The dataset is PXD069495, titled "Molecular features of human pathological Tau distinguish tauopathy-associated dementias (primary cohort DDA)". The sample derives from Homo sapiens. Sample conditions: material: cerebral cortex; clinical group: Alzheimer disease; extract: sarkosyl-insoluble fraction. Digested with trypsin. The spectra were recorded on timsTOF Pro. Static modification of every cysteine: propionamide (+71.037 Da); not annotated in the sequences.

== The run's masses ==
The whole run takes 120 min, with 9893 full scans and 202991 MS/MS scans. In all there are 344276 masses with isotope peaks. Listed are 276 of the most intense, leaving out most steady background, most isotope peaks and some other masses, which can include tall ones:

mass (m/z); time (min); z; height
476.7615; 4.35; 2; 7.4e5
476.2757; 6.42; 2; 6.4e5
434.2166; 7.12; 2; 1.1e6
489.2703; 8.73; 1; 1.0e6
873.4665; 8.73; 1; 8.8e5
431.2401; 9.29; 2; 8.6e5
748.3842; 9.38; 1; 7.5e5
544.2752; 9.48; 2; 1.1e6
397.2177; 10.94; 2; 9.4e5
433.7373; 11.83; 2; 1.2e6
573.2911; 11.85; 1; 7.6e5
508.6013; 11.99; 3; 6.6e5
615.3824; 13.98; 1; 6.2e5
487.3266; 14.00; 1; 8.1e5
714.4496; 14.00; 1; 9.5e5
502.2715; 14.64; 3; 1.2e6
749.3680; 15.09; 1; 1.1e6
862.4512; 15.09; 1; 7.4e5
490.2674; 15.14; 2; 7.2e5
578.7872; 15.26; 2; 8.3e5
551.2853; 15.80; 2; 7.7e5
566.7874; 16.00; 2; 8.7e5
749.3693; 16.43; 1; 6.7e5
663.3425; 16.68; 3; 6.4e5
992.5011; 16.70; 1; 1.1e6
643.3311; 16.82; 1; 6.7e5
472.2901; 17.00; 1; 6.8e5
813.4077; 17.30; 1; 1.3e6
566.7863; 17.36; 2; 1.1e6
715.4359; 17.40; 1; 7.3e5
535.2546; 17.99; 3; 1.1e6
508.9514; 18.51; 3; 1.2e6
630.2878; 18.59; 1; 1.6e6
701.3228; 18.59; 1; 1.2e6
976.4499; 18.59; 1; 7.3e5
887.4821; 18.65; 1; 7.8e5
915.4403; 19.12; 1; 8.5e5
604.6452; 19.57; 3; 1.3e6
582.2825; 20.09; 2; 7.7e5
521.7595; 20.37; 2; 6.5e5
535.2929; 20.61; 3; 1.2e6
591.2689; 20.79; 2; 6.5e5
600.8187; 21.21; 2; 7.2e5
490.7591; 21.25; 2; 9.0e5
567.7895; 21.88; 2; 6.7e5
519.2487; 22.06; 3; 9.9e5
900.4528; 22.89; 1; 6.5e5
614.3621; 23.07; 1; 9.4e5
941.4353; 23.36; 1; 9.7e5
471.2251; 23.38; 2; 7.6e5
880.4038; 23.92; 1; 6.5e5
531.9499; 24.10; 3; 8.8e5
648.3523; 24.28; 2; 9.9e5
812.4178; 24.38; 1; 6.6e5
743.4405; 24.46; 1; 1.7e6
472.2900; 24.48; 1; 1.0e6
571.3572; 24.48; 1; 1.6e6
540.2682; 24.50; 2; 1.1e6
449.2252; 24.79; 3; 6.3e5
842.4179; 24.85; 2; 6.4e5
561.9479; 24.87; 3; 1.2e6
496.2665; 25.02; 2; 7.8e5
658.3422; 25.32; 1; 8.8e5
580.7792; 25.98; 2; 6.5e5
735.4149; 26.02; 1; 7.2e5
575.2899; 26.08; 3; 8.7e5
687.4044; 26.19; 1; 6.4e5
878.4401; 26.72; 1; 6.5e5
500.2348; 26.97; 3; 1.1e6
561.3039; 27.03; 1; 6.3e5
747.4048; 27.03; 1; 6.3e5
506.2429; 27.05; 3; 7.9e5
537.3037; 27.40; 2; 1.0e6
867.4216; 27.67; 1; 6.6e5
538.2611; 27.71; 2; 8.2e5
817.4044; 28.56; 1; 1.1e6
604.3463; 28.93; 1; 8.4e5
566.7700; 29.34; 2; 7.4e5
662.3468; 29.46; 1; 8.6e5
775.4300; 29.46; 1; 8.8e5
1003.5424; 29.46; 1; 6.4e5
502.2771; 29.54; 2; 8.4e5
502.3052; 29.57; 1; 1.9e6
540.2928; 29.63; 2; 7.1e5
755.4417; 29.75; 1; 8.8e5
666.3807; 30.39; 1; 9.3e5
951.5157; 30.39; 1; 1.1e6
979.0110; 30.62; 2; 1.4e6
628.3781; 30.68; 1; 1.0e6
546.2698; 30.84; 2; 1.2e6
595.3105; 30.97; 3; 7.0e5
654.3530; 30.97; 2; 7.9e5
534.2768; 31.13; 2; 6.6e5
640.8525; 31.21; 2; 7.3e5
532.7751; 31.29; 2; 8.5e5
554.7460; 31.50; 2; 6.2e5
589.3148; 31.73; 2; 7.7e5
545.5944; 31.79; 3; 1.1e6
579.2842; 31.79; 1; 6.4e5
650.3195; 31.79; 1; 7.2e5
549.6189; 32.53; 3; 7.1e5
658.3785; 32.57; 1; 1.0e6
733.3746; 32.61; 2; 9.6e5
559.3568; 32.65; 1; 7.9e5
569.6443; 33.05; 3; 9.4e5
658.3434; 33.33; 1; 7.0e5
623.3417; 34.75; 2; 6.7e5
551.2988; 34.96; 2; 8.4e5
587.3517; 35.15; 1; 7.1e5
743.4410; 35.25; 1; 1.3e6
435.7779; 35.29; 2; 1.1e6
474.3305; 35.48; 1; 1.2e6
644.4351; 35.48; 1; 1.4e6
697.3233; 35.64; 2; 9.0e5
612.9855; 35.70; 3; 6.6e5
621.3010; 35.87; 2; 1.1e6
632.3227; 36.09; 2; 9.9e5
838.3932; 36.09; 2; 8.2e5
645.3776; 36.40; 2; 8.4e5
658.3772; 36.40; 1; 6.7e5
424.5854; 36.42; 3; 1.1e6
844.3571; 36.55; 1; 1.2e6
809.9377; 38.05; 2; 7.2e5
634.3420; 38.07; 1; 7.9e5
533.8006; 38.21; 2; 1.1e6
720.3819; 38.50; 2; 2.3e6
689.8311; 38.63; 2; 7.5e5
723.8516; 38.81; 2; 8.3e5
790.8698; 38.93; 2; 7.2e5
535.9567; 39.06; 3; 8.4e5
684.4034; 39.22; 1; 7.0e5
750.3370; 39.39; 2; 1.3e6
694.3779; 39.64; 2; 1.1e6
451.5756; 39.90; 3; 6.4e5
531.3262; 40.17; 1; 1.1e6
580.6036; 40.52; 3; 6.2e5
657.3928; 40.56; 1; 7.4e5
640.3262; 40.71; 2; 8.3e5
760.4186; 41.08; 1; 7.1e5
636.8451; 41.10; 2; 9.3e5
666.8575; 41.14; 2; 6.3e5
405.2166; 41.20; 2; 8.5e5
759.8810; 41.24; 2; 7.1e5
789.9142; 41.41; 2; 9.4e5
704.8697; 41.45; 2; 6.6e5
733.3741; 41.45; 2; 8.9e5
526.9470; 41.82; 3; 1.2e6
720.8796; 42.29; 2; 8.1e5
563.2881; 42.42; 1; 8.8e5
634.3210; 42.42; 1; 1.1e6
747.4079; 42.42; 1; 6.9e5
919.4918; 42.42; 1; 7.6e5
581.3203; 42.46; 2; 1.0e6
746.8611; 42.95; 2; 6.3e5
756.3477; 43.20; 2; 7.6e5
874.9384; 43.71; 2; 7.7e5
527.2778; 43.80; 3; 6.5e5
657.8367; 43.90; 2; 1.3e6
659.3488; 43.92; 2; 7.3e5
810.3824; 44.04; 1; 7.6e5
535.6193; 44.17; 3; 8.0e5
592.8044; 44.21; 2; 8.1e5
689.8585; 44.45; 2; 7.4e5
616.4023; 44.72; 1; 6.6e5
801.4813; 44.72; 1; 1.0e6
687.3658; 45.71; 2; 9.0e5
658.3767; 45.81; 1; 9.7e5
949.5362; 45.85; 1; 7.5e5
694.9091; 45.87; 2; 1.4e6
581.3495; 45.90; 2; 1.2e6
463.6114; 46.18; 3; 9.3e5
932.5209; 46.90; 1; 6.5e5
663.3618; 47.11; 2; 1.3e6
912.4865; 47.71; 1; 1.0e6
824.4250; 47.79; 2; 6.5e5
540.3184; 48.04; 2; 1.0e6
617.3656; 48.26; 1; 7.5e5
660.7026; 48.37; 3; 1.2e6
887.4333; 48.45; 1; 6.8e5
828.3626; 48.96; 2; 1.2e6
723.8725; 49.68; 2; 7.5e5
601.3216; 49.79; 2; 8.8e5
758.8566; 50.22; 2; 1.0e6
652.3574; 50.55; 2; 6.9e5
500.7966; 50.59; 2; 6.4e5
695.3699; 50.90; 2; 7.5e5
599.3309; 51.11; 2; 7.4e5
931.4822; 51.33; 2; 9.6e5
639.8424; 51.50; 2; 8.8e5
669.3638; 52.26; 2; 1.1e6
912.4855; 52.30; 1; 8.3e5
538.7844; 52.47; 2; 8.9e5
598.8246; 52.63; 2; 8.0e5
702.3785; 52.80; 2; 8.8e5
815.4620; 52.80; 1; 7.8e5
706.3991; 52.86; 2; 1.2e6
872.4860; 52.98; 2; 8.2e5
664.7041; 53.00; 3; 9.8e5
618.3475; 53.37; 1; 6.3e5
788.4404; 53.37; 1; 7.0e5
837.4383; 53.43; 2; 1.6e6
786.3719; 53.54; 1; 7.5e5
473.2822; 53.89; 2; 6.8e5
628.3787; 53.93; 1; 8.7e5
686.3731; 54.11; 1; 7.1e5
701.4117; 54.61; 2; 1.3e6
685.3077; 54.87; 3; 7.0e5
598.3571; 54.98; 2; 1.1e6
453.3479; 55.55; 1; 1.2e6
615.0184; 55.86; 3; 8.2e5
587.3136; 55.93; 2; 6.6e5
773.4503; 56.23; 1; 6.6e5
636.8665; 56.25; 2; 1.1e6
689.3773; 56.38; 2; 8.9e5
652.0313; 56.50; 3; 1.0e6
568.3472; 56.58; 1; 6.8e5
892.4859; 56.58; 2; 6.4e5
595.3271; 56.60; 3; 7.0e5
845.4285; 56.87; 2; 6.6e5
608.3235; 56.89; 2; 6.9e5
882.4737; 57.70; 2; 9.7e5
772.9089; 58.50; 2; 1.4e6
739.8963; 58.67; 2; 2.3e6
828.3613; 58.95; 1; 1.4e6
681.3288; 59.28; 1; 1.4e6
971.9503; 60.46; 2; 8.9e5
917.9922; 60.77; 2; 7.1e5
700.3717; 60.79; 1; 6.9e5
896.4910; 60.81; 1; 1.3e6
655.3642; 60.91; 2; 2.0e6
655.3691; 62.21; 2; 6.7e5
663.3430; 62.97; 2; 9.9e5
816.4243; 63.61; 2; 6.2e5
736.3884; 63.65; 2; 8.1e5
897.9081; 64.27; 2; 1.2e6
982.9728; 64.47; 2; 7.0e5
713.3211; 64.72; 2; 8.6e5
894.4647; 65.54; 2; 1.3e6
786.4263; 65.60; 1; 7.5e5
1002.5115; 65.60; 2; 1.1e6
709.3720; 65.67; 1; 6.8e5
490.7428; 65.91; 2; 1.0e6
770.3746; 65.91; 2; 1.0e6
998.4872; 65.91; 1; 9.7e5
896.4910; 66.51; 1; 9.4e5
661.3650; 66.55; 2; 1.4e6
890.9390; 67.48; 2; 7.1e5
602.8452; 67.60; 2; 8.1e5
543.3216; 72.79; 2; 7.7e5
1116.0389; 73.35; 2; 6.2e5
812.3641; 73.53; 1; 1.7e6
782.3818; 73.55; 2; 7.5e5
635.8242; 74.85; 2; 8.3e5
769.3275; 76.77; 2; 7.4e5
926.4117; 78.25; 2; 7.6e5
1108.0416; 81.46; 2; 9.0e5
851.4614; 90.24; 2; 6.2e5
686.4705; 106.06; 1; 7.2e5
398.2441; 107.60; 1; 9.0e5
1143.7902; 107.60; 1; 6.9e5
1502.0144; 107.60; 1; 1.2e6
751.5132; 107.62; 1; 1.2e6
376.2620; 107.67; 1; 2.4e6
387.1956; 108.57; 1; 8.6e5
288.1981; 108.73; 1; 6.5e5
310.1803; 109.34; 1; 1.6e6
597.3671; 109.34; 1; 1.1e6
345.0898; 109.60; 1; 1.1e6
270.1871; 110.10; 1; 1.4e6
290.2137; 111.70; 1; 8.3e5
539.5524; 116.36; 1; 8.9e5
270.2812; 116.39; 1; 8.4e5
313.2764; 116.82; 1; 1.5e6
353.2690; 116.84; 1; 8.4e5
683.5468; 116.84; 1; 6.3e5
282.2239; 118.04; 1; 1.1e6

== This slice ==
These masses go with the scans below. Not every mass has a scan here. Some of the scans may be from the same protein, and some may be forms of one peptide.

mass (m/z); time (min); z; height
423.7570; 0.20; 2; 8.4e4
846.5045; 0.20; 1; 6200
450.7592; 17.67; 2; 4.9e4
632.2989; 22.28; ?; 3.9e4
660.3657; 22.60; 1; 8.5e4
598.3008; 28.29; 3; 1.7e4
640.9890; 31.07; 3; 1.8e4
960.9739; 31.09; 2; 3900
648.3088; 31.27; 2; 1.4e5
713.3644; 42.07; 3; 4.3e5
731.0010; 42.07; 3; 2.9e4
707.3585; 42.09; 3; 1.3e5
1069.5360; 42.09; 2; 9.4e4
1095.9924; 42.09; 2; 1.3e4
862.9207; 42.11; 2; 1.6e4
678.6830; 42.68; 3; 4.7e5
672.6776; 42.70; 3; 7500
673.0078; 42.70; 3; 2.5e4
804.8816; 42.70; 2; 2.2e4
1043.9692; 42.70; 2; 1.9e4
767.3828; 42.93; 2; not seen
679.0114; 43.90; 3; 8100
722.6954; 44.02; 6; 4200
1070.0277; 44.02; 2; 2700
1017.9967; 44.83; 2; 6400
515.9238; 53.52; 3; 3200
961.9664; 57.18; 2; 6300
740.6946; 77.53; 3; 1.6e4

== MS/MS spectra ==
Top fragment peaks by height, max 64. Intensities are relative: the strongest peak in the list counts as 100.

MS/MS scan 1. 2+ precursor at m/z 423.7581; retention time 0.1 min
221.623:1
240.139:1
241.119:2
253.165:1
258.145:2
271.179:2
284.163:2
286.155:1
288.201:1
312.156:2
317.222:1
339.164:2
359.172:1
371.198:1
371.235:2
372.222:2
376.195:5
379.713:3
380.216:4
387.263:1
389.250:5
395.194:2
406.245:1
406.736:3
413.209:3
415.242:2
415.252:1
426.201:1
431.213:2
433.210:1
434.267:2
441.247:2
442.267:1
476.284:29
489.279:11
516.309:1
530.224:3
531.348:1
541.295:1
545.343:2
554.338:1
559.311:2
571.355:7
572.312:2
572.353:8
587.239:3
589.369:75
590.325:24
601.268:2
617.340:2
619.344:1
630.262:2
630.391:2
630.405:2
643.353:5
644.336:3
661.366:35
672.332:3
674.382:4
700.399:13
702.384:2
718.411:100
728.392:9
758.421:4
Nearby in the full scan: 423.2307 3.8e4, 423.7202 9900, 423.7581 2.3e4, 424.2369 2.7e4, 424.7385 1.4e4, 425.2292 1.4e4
First choice: KELSTLR
P(correct): 98%
Source protein: Spectrin alpha chain, non-erythrocytic 1 (SPTAN1, Q13813) (or a close relative)
Explained peaks:
240.139 → b2-18
241.119 → b2-17
258.145 → b2
271.179 → y2-17
288.201 → y2
371.235 → b3
372.222 → y3-17
389.250 → y3
415.242 → p-17^2
431.213 → internal ELST
476.284 → y4
541.295 → b5-18
559.311 → b5
571.355 → y5-18
589.369 → y5
700.399 → y6-18
718.411 → y6

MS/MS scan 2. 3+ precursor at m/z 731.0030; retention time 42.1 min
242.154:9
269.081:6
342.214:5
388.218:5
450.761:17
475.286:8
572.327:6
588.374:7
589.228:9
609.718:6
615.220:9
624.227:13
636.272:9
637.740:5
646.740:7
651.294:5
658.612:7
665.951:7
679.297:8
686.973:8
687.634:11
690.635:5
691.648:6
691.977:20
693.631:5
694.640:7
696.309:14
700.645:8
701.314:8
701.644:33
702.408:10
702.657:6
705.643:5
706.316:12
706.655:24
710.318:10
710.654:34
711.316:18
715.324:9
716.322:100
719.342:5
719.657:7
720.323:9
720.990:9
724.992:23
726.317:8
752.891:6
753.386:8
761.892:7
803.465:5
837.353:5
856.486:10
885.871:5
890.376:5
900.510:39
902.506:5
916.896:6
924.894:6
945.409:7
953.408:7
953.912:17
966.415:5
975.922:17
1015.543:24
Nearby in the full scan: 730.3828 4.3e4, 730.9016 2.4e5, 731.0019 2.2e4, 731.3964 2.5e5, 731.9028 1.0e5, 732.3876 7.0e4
First choice: LQTASDESYKDPTNIQLSK plus an iron(III) ion in place of three protons (+52.911 Da), site not determined
P(correct): 90%
Source protein: a variant or close relative of Spectrin alpha chain, non-erythrocytic 1 (SPTAN1, Q13813)
Explained peaks:
242.154 → b2
450.761 → y8^2
475.286 → y4
572.327 → y10^2
588.374 → y5
702.408 → y6
724.992 → p-18^3
752.891 → y13-18^2
753.386 → y13-17^2
761.892 → y13^2
803.465 → y7
837.353 → y14-17^2
900.510 → y8
924.894 → y16^2
966.415 → y17-18^2
1015.543 → y9

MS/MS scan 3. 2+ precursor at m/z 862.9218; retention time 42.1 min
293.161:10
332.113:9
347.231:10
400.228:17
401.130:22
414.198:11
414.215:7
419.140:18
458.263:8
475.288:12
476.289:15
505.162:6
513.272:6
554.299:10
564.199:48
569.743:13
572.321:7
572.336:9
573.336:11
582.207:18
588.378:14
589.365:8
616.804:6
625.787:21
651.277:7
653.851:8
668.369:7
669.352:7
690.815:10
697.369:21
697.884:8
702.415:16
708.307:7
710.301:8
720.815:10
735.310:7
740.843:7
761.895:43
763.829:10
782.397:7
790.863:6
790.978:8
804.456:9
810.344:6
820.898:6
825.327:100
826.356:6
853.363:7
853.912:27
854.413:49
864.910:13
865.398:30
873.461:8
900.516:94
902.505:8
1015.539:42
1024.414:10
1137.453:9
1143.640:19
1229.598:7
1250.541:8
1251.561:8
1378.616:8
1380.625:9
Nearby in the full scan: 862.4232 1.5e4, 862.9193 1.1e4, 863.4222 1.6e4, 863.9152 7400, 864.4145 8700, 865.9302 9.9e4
Relative to scan 2, this peptide measures about 466.16 Da lighter. The peaks in common include scan 2's y4, y5, y6, y8, y9, y10^2 and y13^2.
First choice: SDESYKDPTNIQLSK
P(correct): 99%
Source protein: a variant or close relative of Spectrin alpha chain, non-erythrocytic 1 (SPTAN1, Q13813)
Explained peaks:
332.113 → b3
347.231 → y3
401.130 → b4-18
419.140 → b4
458.263 → y4-17
475.288 → y4
564.199 → b5-18
572.321 → y10^2
582.207 → b5
588.378 → y5
625.787 → b11^2
653.851 → y11^2
697.369 → y12^2
702.415 → y6
710.301 → b6
761.895 → y13^2
825.327 → b7
853.912 → p-18^2
854.413 → p-17^2
900.516 → y8
1015.539 → y9
1137.453 → b10
1143.640 → y10
1250.541 → b11
1378.616 → b12

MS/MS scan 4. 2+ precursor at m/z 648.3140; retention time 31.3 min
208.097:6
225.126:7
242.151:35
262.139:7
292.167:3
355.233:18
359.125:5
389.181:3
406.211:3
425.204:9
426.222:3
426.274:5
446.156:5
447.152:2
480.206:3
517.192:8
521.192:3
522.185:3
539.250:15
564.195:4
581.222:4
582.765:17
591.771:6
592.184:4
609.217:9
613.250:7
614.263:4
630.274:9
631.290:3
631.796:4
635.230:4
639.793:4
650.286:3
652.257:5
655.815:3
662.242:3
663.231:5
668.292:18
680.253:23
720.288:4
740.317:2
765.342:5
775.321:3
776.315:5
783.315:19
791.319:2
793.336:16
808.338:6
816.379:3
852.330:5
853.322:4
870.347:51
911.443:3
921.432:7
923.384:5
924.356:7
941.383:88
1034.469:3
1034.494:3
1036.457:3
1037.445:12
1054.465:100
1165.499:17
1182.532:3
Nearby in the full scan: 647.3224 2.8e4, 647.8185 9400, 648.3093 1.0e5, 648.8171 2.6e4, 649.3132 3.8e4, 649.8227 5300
First choice: LQIASDENYKD
P(correct): 99%
Source protein: Spectrin alpha chain, non-erythrocytic 1 (SPTAN1, Q13813)
Explained peaks:
225.126 → b2-17
242.151 → b2
262.139 → y2
292.167 → internal YK
355.233 → b3
406.211 → internal NYK
425.204 → y3
426.274 → b4
522.185 → internal DENY
539.250 → y4
582.765 → y10-18^2
591.771 → y10^2
639.793 → p-17^2
650.286 → y5-18
668.292 → y5
783.315 → y6
852.330 → y7-18
853.322 → y7-17
870.347 → y7
923.384 → y8-18
924.356 → y8-17
941.383 → y8
1034.469 → b9
1036.457 → y9-18
1037.445 → y9-17
1054.465 → y9
1165.499 → y10-17
1182.532 → y10

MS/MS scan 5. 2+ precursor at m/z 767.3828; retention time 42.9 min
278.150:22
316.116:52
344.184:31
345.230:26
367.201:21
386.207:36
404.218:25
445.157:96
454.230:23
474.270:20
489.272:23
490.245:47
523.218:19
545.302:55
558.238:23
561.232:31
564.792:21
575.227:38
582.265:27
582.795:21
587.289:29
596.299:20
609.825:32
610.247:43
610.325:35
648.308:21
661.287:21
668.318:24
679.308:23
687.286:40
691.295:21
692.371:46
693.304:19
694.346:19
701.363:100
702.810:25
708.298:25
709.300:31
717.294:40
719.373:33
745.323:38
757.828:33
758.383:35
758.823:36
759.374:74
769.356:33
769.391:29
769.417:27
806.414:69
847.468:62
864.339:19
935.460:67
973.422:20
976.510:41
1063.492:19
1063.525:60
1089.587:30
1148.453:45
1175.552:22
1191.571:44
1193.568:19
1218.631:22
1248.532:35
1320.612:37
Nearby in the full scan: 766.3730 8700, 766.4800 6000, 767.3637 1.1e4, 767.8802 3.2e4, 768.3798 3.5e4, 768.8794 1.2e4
First choice: DAEELEKW[Oxidation]IQEK
P(correct): 75%
Source protein: Spectrin alpha chain, non-erythrocytic 1 (SPTAN1, Q13813), if the peptide is right
Explained peaks:
316.116 → b3
386.207 → y3-18
404.218 → y3
445.157 → b4
545.302 → y8^2
558.238 → b5
609.825 → y9^2
610.325 → y9^2 13C
687.286 → b6
701.363 → y5-18
719.373 → y5
758.383 → p-18^2
847.468 → y6
976.510 → y7
1089.587 → y8
1218.631 → y9

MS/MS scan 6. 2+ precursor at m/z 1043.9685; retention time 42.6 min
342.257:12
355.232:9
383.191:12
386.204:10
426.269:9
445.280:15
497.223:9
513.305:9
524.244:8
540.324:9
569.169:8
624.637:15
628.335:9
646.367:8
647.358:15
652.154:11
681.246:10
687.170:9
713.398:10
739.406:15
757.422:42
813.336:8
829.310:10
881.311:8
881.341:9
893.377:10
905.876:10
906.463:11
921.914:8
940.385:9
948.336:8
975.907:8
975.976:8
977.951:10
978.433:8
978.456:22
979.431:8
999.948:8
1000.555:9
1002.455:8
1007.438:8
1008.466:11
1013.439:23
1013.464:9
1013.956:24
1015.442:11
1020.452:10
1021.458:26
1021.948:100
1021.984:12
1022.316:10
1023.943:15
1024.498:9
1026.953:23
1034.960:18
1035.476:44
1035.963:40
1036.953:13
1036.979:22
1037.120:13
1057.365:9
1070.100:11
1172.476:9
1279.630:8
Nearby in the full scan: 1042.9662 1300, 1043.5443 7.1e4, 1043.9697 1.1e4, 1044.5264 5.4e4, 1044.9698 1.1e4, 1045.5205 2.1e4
First choice: LQIASDENYKDPTNLQGK, carrying an iron(III) ion in place of three protons (+52.911 Da) at an undetermined site
P(correct): 40%
Source protein: Spectrin alpha chain, non-erythrocytic 1 (SPTAN1, Q13813), if the peptide is right
Explained peaks:
355.232 → b3
426.269 → b4
445.280 → y4
513.305 → b5
681.246 → b6
739.406 → y7-18
757.422 → y7
978.433 → y17-18^2
1000.555 → y9
1034.960 → p-18^2

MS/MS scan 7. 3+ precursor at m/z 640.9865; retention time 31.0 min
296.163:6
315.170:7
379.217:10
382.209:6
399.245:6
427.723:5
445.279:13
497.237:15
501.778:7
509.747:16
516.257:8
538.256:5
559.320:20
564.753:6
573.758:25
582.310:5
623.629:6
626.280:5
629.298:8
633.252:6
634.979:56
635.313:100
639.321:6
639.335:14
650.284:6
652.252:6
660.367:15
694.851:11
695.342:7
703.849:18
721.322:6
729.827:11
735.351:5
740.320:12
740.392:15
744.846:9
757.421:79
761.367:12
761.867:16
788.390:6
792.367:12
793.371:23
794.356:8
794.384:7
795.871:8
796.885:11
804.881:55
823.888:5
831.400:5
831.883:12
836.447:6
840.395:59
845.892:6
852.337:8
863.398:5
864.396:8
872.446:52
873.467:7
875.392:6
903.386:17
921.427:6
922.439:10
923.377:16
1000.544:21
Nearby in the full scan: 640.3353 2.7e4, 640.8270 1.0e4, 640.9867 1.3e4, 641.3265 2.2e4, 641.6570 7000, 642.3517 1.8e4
First choice: QIASDENYKDPTNLQGK
P(correct): 99%
Source protein: Spectrin alpha chain, non-erythrocytic 1 (SPTAN1, Q13813)
Explained peaks:
296.163 → b3-17
315.170 → y3-17
379.217 → y7^2
382.209 → b4-18
427.723 → y8-18^2
445.279 → y4
497.237 → b5-18
559.320 → y5
573.758 → b10-18^2
582.310 → y10^2
626.280 → b6-18
634.979 → p-18^3
635.313 → p-17^3
639.335 → y11^2
660.367 → y6
694.851 → y12-18^2
695.342 → y12-17^2
703.849 → y12^2
729.827 → b13-18^2
740.320 → b7-18
740.392 → y7-17
757.421 → y7
761.367 → y13^2
761.867 → y13^2 13C
795.871 → y14-18^2
804.881 → y14^2
831.400 → y15-18^2
831.883 → y15-17^2
840.395 → y15^2
872.446 → y8
903.386 → b8-18
1000.544 → y9

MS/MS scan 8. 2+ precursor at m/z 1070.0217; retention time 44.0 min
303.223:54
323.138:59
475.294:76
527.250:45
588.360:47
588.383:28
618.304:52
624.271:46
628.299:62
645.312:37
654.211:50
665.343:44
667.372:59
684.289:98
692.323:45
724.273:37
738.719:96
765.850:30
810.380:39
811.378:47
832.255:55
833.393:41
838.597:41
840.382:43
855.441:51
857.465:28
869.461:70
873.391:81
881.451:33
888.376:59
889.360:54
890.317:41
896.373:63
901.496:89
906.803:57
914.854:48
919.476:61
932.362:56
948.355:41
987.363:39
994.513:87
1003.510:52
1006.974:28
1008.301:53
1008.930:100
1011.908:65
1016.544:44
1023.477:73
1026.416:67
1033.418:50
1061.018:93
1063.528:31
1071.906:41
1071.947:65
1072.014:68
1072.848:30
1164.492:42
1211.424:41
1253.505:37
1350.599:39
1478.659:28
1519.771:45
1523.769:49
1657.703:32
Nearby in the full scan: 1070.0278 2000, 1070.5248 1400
First choice: no peptide assigned

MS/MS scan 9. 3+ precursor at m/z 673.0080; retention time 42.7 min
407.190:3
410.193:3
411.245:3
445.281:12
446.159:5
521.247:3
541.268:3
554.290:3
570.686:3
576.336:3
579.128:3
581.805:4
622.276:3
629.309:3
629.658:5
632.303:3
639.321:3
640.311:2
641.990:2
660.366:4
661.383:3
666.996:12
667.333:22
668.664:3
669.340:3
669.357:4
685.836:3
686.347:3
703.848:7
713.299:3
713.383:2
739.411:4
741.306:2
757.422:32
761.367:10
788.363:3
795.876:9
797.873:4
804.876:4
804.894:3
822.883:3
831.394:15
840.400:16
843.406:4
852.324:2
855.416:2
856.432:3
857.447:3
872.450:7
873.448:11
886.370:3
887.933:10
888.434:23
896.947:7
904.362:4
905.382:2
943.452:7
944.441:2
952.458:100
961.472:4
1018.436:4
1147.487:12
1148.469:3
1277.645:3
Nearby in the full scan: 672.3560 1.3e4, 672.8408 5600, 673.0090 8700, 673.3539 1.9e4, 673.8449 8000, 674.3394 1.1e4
Relative to scan 7, the neutral mass is about 96.06 Da heavier. Shared peaks include that scan's y6, y7, y8, y11^2, y12^2, y13^2, y14^2 and y15^2.
First choice: LQ[Ammonia-loss]IASDENYKDPTNLQGK
P(correct): 70%
Source protein: Spectrin alpha chain, non-erythrocytic 1 (SPTAN1, Q13813), if the peptide is right
Explained peaks:
407.190 → internal YKD
445.281 → y4
554.290 → internal PTNLQ
622.276 → b11-17^2
639.321 → y11^2
660.366 → y6
666.996 → p-18^3
667.333 → p-17^3
703.848 → y12^2
739.411 → y7-18
757.422 → y7
761.367 → y13^2
795.876 → y14-18^2
804.876 → y14^2
831.394 → y15-18^2
840.400 → y15^2
843.406 → b15^2
855.416 → y8-17
872.450 → y8
887.933 → y16-18^2
888.434 → y16-17^2
896.947 → y16^2
943.452 → y17-18^2
952.458 → y17^2
1277.645 → y11

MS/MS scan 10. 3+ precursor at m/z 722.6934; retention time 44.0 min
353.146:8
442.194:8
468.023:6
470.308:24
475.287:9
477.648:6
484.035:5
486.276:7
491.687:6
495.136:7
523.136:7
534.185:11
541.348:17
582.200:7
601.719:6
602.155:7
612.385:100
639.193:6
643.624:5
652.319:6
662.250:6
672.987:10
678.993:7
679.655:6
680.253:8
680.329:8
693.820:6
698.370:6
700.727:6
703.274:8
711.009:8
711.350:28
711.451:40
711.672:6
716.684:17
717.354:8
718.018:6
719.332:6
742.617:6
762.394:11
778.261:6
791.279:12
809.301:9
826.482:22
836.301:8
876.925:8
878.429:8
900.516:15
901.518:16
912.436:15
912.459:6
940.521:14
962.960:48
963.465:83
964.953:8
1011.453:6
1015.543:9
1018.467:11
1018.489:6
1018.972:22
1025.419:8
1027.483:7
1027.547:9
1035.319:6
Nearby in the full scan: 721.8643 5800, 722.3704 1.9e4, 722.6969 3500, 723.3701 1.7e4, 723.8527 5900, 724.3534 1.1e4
First choice: LQTASDES[Formyl]YKDPTNIQLSK
P(correct): 20%
Alternatives: LQTAS[Formyl]DESYKDPTNIQLSK (prob. 20%)
Same sequence; the site is what is uncertain.
Source protein: a variant or close relative of Spectrin alpha chain, non-erythrocytic 1 (SPTAN1, Q13813), if the peptide is right
Explained peaks, assuming the first:
475.287 → y4
716.684 → p-18^3
876.925 → y15^2
900.516 → y8
901.518 → y8 13C
912.436 → y16^2
962.960 → y17^2
963.465 → y17^2 13C
1015.543 → y9

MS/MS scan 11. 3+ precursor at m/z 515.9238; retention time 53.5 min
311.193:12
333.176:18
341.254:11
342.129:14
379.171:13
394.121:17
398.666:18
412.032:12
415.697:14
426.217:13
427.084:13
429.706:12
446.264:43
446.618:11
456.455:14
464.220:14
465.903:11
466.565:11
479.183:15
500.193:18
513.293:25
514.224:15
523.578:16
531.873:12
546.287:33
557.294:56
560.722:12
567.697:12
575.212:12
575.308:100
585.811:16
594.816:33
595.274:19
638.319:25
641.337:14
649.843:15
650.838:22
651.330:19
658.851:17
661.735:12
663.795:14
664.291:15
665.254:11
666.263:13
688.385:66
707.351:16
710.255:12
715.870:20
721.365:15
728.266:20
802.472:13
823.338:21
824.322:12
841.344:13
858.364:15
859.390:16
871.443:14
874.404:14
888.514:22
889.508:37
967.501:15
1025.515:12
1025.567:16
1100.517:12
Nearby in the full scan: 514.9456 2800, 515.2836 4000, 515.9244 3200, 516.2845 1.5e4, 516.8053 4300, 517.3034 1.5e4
First choice: DNQYHSLLELGEK
P(correct): 99%
Source protein: a variant or close relative of Spectrin alpha chain, non-erythrocytic 1 (SPTAN1, Q13813)
Explained peaks:
333.176 → y3
446.264 → y4
513.293 → y9^2
557.294 → y5-18
575.308 → y5
585.811 → y10-18^2
594.816 → y10^2
649.843 → y11-18^2
658.851 → y11^2
688.385 → y6
707.351 → y12-17^2
715.870 → y12^2
728.266 → b6-17
841.344 → b7-17
858.364 → b7
888.514 → y8
1025.567 → y9
1100.517 → b9

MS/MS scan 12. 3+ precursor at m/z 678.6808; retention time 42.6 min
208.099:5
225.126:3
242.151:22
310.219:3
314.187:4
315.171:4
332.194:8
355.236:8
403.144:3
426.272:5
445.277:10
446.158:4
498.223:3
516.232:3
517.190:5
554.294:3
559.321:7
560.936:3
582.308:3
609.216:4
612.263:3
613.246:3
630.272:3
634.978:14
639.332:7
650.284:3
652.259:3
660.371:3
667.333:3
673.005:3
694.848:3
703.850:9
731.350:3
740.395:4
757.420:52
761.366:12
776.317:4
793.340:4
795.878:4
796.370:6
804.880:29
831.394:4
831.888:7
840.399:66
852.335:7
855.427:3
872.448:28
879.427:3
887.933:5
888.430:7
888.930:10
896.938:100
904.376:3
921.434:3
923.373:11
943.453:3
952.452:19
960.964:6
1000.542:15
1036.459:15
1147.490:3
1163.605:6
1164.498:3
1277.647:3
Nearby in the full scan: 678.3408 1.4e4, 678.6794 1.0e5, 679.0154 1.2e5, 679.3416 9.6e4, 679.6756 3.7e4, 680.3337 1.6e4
Compared with scan 7, this peptide measures about 113.08 Da heavier. Shared peaks include that scan's y8, y9, y10^2, y11^2, y12^2, y13^2, y14^2 and y15^2.
First choice: LQIASDENYKDPTNLQGK
P(correct): 99%
Source protein: Spectrin alpha chain, non-erythrocytic 1 (SPTAN1, Q13813)
Explained peaks:
225.126 → b2-17
242.151 → b2
315.171 → y3-17
332.194 → y3
355.236 → b3
403.144 → internal ASDE
426.272 → b4
445.277 → y4
554.294 → internal PTNLQ
559.321 → y5
582.308 → y10^2
639.332 → y11^2
660.371 → y6
673.005 → p-17^3
694.848 → y12-18^2
703.850 → y12^2
740.395 → y7-17
757.420 → y7
761.366 → y13^2
795.878 → y14-18^2
796.370 → y14-17^2
804.880 → y14^2
831.394 → y15-18^2
831.888 → y15-17^2
840.399 → y15^2
855.427 → y8-17
872.448 → y8
887.933 → y16-18^2
888.430 → y16-17^2
888.930 → y16-17^2 13C
896.938 → y16^2
952.452 → y17-17^2
960.964 → y17^2
1000.542 → y9
1163.605 → y10
1277.647 → y11

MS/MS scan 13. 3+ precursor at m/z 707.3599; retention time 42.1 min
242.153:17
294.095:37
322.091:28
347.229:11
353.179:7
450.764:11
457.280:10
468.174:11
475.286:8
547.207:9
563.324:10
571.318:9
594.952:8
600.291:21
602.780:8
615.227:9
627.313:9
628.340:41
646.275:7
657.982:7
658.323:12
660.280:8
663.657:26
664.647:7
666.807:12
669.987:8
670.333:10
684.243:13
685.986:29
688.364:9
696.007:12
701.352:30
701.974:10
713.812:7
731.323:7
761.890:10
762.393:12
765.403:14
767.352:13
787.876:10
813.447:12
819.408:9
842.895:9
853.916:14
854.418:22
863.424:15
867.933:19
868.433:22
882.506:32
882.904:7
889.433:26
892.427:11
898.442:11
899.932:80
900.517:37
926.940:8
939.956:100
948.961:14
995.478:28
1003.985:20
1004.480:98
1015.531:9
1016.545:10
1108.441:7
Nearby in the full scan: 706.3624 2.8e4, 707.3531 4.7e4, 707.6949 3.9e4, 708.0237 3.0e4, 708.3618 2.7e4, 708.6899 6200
Against scan 2, this peptide measures about 70.93 Da lighter. Recurring here: scan 2's b2, y4, y8, y8^2, y9 and y13^2. Moved by the same mass, divided by the ion's charge: scan 2's y16^2 to 889.433.
First choice: LQTAS[Dehydrated]DESYKDPTNIQLSK
P(correct): 60%
Alternatives: LQTASDES[Dehydrated]YKDPTNIQLSK (prob. 10%); LQTASD[Dehydrated]ESYKDPTNIQLSK (prob. 10%); LQTASDESYKD[Dehydrated]PTNIQLSK (prob. 5%)
Same sequence; the site is what is uncertain.
Source protein: a variant or close relative of Spectrin alpha chain, non-erythrocytic 1 (SPTAN1, Q13813)
Explained peaks, assuming the first:
242.153 → b2
347.229 → y3
450.764 → y8^2
457.280 → y4-18
475.286 → y4
563.324 → y10-18^2
688.364 → y12-18^2
701.352 → p-18^3
761.890 → y13^2
762.393 → y13^2 13C
819.408 → y14^2
853.916 → y15^2
854.418 → y15^2 13C
882.506 → y8-18
889.433 → y16^2
900.517 → y8
939.956 → y17^2
995.478 → y18-17^2
1003.985 → y18^2
1015.531 → y9

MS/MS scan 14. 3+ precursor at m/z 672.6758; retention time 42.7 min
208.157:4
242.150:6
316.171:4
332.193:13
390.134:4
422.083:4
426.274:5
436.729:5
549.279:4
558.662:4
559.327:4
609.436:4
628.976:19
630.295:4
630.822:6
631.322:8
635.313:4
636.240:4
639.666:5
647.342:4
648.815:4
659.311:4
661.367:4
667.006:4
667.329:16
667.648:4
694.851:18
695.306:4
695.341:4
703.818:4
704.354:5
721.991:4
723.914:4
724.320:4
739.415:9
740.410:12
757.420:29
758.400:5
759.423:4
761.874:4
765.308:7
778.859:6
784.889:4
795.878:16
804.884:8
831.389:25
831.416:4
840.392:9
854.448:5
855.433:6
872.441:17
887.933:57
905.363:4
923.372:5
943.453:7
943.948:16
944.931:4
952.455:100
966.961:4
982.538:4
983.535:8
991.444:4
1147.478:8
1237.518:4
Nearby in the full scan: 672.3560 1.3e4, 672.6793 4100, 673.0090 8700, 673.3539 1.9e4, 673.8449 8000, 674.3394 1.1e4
First choice: LQIASDE[Dehydrated]NYKDPTNLQGK
P(correct): 20%
Alternatives: LQIAS[Dehydrated]DENYKDPTNLQGK (prob. 5%); LQIASD[Dehydrated]ENYKDPTNLQGK (prob. 5%)
Same sequence; the site is what is uncertain.
Source protein: Spectrin alpha chain, non-erythrocytic 1 (SPTAN1, Q13813), if the peptide is right
Explained peaks, assuming the first:
242.150 → b2
332.193 → y3
426.274 → b4
436.729 → y8^2
559.327 → y5
630.295 → b11^2
630.822 → y11-17^2
631.322 → y11-17^2 13C
667.006 → p-17^3
694.851 → y12^2
739.415 → y7-18
757.420 → y7
795.878 → y14^2
831.389 → y15^2
854.448 → y8-18
855.433 → y8-17
872.441 → y8
887.933 → y16^2
943.453 → y17-17^2
982.538 → y9-18
983.535 → y9-17

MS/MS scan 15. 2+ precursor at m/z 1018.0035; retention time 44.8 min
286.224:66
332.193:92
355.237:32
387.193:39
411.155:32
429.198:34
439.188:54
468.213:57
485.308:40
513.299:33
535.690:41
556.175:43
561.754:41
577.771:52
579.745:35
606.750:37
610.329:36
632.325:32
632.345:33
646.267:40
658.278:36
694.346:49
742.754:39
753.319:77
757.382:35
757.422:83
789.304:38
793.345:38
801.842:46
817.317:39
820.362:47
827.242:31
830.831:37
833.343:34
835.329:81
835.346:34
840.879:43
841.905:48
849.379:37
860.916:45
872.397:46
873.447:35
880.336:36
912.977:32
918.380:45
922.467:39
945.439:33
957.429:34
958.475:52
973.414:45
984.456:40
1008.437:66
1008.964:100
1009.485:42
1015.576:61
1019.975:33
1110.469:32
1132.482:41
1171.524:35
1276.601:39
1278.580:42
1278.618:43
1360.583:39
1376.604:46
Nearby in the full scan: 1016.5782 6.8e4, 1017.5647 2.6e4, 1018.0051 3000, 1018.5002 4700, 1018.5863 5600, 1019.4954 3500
First choice: LQIASDEN[Deamidated]YKDPTNLQGK
P(correct): 35%
Source protein: Spectrin alpha chain, non-erythrocytic 1 (SPTAN1, Q13813), if the peptide is right
Explained peaks:
332.193 → y3
355.237 → b3
485.308 → a5
513.299 → b5
610.329 → b6-18
757.382 → b7
757.422 → y7
840.879 → y15^2
872.397 → b8
1009.485 → p-17^2
1278.580 → b11
1278.618 → y11

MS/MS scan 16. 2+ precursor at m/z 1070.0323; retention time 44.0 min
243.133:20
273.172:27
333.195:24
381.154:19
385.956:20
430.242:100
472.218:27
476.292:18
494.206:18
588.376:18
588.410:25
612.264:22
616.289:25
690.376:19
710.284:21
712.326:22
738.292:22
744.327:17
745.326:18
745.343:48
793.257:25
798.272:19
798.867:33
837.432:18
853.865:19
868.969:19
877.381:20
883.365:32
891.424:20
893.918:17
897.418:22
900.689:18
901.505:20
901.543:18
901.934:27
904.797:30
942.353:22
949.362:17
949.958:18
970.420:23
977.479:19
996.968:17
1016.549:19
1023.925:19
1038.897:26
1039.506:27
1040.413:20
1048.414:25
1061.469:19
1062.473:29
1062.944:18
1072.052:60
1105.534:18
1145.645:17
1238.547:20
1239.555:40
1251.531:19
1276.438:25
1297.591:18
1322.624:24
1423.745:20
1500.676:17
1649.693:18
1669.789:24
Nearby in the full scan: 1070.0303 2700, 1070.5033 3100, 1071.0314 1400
First choice: none found

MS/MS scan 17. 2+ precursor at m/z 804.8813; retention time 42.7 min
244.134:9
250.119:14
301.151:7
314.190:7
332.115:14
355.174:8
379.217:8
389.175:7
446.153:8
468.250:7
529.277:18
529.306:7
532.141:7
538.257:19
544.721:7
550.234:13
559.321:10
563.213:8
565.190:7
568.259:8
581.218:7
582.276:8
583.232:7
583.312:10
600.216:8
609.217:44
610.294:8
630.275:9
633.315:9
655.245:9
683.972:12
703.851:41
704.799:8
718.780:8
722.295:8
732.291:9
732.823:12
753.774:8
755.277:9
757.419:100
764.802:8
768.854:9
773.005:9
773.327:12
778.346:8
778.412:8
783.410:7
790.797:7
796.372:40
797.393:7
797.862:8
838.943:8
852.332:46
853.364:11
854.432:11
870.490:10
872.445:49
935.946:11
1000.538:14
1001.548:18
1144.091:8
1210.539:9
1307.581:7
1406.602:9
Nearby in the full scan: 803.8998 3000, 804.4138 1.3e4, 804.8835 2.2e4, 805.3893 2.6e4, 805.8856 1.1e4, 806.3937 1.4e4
Against scan 7, the neutral mass is about 312.19 Da lighter. The peaks in common include scan 7's y5, y7, y7^2, y8, y9 and y12^2.
First choice: SDENYKDPTNLQGK
P(correct): 99%
Source protein: Spectrin alpha chain, non-erythrocytic 1 (SPTAN1, Q13813)
Explained peaks:
332.115 → b3
379.217 → y7^2
446.153 → b4
559.321 → y5
581.218 → a5
609.217 → b5
630.275 → b11-18^2
703.851 → y12^2
757.419 → y7
796.372 → p-17^2
852.332 → b7
854.432 → y8-18
872.445 → y8
1000.538 → y9

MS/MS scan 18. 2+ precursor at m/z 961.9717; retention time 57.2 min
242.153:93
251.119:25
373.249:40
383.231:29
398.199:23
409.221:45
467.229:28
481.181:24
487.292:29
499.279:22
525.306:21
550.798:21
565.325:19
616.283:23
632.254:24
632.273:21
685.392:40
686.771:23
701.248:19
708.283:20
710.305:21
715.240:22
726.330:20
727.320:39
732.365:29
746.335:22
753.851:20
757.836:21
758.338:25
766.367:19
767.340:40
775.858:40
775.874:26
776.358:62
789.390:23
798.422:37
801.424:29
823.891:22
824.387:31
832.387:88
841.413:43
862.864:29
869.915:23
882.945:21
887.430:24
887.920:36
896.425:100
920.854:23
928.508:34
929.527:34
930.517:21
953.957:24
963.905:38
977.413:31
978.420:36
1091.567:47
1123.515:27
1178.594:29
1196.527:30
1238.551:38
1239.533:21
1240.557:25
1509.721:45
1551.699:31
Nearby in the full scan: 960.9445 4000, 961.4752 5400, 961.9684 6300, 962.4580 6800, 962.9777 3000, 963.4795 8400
First choice: LQTASDESYKDPTNIQL
P(correct): 99%
Source protein: a variant or close relative of Spectrin alpha chain, non-erythrocytic 1 (SPTAN1, Q13813)
Explained peaks:
242.153 → b2
373.249 → y3
487.292 → y4
616.283 → b6
685.392 → y6
710.305 → b13-17^2
727.320 → b7-18
767.340 → b14-17^2
775.858 → b14^2
776.358 → b14^2 13C
823.891 → b15-17^2
824.387 → b15-17^2 13C
832.387 → b15^2
841.413 → y15^2
887.430 → b16-18^2
887.920 → b16-17^2
896.425 → b16^2
928.508 → y8
977.413 → b9-18
978.420 → b9-17
1091.567 → y9
1123.515 → b10
1178.594 → y10
1238.551 → b11
1509.721 → y13

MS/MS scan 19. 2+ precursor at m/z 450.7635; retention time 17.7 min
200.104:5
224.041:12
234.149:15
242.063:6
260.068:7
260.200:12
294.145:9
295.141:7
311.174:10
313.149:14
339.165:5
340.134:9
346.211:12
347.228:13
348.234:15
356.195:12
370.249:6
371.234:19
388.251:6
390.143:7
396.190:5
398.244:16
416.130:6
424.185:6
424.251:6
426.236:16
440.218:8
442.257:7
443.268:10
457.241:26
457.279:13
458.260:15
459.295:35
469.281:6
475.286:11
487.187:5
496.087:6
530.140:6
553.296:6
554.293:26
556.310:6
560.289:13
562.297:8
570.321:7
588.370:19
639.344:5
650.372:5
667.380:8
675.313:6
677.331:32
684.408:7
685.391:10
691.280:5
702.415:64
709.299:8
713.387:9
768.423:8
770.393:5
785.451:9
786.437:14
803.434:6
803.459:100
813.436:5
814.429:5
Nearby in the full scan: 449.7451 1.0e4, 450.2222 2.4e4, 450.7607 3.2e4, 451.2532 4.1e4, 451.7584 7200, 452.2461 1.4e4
Relative to scan 3, this peptide measures about 824.32 Da lighter. Shared peaks include that scan's y3, y4, y5 and y6. Shifted by that mass: that scan's b11 to 426.236 (b4 here), b12 to 554.293 (b5 here).
First choice: PTNIQLSK
P(correct): 99%
Source protein: a variant or close relative of Spectrin alpha chain, non-erythrocytic 1 (SPTAN1, Q13813)
Explained peaks:
295.141 → b3-18
313.149 → b3
347.228 → y3
356.195 → internal NIQ
426.236 → b4
457.241 → internal TNIQ
457.279 → y4-18
458.260 → y4-17
475.286 → y4
554.293 → b5
588.370 → y5
667.380 → b6
684.408 → y6-18
685.391 → y6-17
702.415 → y6
785.451 → y7-18
786.437 → y7-17
803.459 → y7

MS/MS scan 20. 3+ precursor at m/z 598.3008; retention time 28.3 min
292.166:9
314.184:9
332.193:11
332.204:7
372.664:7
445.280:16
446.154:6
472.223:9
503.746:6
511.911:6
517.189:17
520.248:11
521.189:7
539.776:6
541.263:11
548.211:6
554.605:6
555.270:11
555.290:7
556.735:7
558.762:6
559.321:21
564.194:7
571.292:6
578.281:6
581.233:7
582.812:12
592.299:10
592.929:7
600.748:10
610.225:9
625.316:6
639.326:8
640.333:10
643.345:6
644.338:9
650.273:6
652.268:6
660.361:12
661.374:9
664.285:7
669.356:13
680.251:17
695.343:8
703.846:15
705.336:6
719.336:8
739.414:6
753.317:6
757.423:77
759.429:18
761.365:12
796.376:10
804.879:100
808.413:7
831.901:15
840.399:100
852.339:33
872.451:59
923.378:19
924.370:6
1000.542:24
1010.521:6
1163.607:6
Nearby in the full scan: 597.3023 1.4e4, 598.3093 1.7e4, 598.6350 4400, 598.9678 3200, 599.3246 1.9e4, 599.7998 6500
Relative to scan 7, the neutral mass is about 128.06 Da lighter. Shared peaks include scan 7's y7, y8, y9, y11^2, y12^2, y13^2, y14^2 and y15^2.
First choice: IASDENYKDPTNLQGK
P(correct): 99%
Source protein: Spectrin alpha chain, non-erythrocytic 1 (SPTAN1, Q13813)
Explained peaks:
292.166 → internal YK
314.184 → y3-18
332.193 → y3
445.280 → y4
446.154 → internal SDEN
559.321 → y5
592.299 → p-18^3
639.326 → y11^2
643.345 → y6-17
660.361 → y6
695.343 → y12-17^2
703.846 → y12^2
739.414 → y7-18
757.423 → y7
761.365 → y13^2
796.376 → y14-17^2
804.879 → y14^2
840.399 → y15^2
872.451 → y8
1000.542 → y9
1163.607 → y10

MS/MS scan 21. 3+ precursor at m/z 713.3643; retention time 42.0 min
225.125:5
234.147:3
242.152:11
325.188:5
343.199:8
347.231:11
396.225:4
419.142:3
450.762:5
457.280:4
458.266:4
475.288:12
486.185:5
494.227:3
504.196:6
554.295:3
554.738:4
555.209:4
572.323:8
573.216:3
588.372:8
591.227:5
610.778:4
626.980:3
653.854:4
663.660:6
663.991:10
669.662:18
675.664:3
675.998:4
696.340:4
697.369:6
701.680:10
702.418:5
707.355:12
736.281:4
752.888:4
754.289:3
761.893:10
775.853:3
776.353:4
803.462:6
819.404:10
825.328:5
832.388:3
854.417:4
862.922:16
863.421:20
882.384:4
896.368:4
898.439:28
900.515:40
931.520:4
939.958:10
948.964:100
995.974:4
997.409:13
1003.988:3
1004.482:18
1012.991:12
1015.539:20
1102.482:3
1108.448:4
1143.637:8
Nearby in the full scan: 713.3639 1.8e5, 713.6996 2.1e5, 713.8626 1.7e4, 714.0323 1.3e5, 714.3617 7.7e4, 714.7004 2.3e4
Relative to scan 2, this peptide measures about 52.92 Da lighter. Recurring here: scan 2's y5, y6, y7, y8, y8^2, y9, y10^2 and y13^2. Shifted by that mass, divided by the ion's charge: scan 2's y16^2 to 898.439.
First choice: LQTASDESYKDPTNIQLSK
P(correct): 99%
Source protein: a variant or close relative of Spectrin alpha chain, non-erythrocytic 1 (SPTAN1, Q13813)
Explained peaks:
225.125 → b2-17
234.147 → y2
242.152 → b2
325.188 → b3-18
343.199 → b3
347.231 → y3
396.225 → b4-18
419.142 → internal SDES
450.762 → y8^2
457.280 → y4-18
458.266 → y4-17
475.288 → y4
494.227 → internal SYKD
554.295 → internal PTNIQ
572.323 → y10^2
588.372 → y5
610.778 → b11-18^2
653.854 → y11^2
675.664 → y18^3
675.998 → y18^3 13C
697.369 → y12^2
702.418 → y6
707.355 → p-18^3
752.888 → y13-18^2
761.893 → y13^2
775.853 → b14^2
776.353 → b14^2 13C
803.462 → y7
819.404 → y14^2
832.388 → b15^2
862.922 → y15^2
863.421 → y15^2 13C
898.439 → y16^2
900.515 → y8
939.958 → y17-18^2
948.964 → y17^2
1003.988 → y18-18^2
1004.482 → y18-17^2
1012.991 → y18^2
1015.539 → y9
1143.637 → y10

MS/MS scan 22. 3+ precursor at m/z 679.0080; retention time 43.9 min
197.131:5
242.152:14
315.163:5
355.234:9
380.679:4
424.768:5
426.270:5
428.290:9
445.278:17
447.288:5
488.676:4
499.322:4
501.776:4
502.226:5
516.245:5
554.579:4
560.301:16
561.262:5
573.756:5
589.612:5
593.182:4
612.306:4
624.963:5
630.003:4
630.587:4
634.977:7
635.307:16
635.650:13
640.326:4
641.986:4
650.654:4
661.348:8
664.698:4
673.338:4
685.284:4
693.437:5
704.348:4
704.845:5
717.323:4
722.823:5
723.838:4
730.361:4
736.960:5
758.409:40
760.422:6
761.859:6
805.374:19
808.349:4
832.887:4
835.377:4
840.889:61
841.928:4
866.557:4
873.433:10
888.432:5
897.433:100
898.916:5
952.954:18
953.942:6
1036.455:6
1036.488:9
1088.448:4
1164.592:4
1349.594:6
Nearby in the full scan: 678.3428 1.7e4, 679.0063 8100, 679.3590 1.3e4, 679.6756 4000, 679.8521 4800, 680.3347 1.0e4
Against scan 12, this peptide measures about 0.98 Da heavier. The peaks in common include scan 12's b2, b3, b4 and y4. Moved by the same mass: that scan's y5 to 560.301, y6 to 661.348, y7 to 758.409, y8 to 873.433, y10 to 1164.592.
First choice: LQIASDENYKDPTN[Deamidated]LQGK
P(correct): 98%
Source protein: Spectrin alpha chain, non-erythrocytic 1 (SPTAN1, Q13813)
Explained peaks:
242.152 → b2
315.163 → y3-17
355.234 → b3
426.270 → b4
445.278 → y4
560.301 → y5
661.348 → y6
673.338 → p-17^3
704.348 → y12^2
704.845 → y12^2 13C
758.409 → y7
761.859 → y13^2
805.374 → y14^2
840.889 → y15^2
873.433 → y8
888.432 → y16-18^2
897.433 → y16^2
952.954 → y17-17^2
1164.592 → y10

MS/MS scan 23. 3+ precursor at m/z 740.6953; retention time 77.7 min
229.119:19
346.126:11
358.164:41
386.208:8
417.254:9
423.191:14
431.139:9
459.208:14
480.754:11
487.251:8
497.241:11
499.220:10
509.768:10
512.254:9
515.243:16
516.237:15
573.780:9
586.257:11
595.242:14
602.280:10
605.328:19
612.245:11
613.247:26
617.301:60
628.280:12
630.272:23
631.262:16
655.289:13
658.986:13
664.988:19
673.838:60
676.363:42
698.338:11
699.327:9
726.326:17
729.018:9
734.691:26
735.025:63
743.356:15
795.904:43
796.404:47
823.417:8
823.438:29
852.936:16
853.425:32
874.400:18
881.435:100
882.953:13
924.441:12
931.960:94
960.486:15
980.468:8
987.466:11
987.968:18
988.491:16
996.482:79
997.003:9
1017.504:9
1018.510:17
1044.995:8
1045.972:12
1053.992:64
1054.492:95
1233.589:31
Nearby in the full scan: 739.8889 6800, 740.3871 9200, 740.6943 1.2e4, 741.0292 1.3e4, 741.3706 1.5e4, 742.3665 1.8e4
First choice: LDETGNLMISEGHFASETIR
P(correct): 99%
Source protein: Spectrin alpha chain, non-erythrocytic 1 (SPTAN1, Q13813)
Explained peaks:
229.119 → b2
346.126 → internal DET
358.164 → b3
459.208 → b4
480.754 → y8^2
516.237 → b5
573.780 → y10^2
602.280 → a6
605.328 → y5
613.247 → b6-17
617.301 → y11^2
630.272 → b6
673.838 → y12^2
676.363 → y6
699.327 → b13^2
726.326 → b7-17
734.691 → p-18^3
735.025 → p-17^3
743.356 → b7
795.904 → y14^2
796.404 → y14^2 13C
823.438 → y7
852.936 → y15^2
874.400 → b8
881.435 → y16^2
931.960 → y17^2
960.486 → y8
987.466 → b9
987.968 → y18-17^2
996.482 → y18^2
1017.504 → y9
1044.995 → y19-18^2
1053.992 → y19^2
1054.492 → y19^2 13C
1233.589 → y11

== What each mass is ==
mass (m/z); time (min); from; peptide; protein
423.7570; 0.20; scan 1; KELSTLR; SPTAN1 (or a close relative)
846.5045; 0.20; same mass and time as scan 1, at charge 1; KELSTLR; SPTAN1 (or a close relative)
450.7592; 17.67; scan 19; PTNIQLSK; a variant or close relative of SPTAN1
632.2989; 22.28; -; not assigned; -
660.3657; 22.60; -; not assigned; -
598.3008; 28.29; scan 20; IASDENYKDPTNLQGK; SPTAN1
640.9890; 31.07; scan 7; QIASDENYKDPTNLQGK; SPTAN1
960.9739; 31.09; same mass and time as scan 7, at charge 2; QIASDENYKDPTNLQGK; SPTAN1
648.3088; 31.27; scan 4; LQIASDENYKD; SPTAN1
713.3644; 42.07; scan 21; LQTASDESYKDPTNIQLSK; a variant or close relative of SPTAN1
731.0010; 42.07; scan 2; LQTASDESYKDPTNIQLSK and an iron(III) ion in place of three protons (+52.911 Da), position not fixed by the fragments; a variant or close relative of SPTAN1
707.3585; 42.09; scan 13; LQTAS[Dehydrated]DESYKDPTNIQLSK (site uncertain); a variant or close relative of SPTAN1
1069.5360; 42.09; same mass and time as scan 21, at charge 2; LQTASDESYKDPTNIQLSK; a variant or close relative of SPTAN1
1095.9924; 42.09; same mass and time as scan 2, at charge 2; LQTASDESYKDPTNIQLSK + an iron(III) ion in place of three protons (+52.911 Da) (site open); a variant or close relative of SPTAN1
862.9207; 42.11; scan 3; SDESYKDPTNIQLSK; a variant or close relative of SPTAN1
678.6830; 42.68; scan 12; LQIASDENYKDPTNLQGK; SPTAN1
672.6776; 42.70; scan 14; LQIASDE[Dehydrated]NYKDPTNLQGK (only a guess); SPTAN1, if the peptide is right
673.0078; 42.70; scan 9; LQ[Ammonia-loss]IASDENYKDPTNLQGK (uncertain); SPTAN1, if the peptide is right
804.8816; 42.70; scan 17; SDENYKDPTNLQGK; SPTAN1
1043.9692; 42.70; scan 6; LQIASDENYKDPTNLQGK plus an iron(III) ion in place of three protons (+52.911 Da), site not determined (only a guess); SPTAN1, if the peptide is right
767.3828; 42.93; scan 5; DAEELEKW[Oxidation]IQEK (uncertain); SPTAN1, if the peptide is right
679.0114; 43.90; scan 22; LQIASDENYKDPTN[Deamidated]LQGK; SPTAN1
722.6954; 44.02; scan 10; LQTASDES[Formyl]YKDPTNIQLSK (only a guess); a variant or close relative of SPTAN1, if the peptide is right
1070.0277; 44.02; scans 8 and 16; not assigned; -
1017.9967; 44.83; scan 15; LQIASDEN[Deamidated]YKDPTNLQGK (only a guess); SPTAN1, if the peptide is right
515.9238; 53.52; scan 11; DNQYHSLLELGEK; a variant or close relative of SPTAN1
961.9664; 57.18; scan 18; LQTASDESYKDPTNIQL; a variant or close relative of SPTAN1
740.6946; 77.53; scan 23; LDETGNLMISEGHFASETIR; SPTAN1

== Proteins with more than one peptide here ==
- Scans 1, 2, 3, 4, 7, 11, 12, 13, 17, 18, 19, 20, 21, 22 and 23: 12 peptides of Spectrin alpha chain, non-erythrocytic 1 (SPTAN1, Q13813) or of its close relatives. Scans 5, 6, 9, 10, 14 and 15 may belong here too.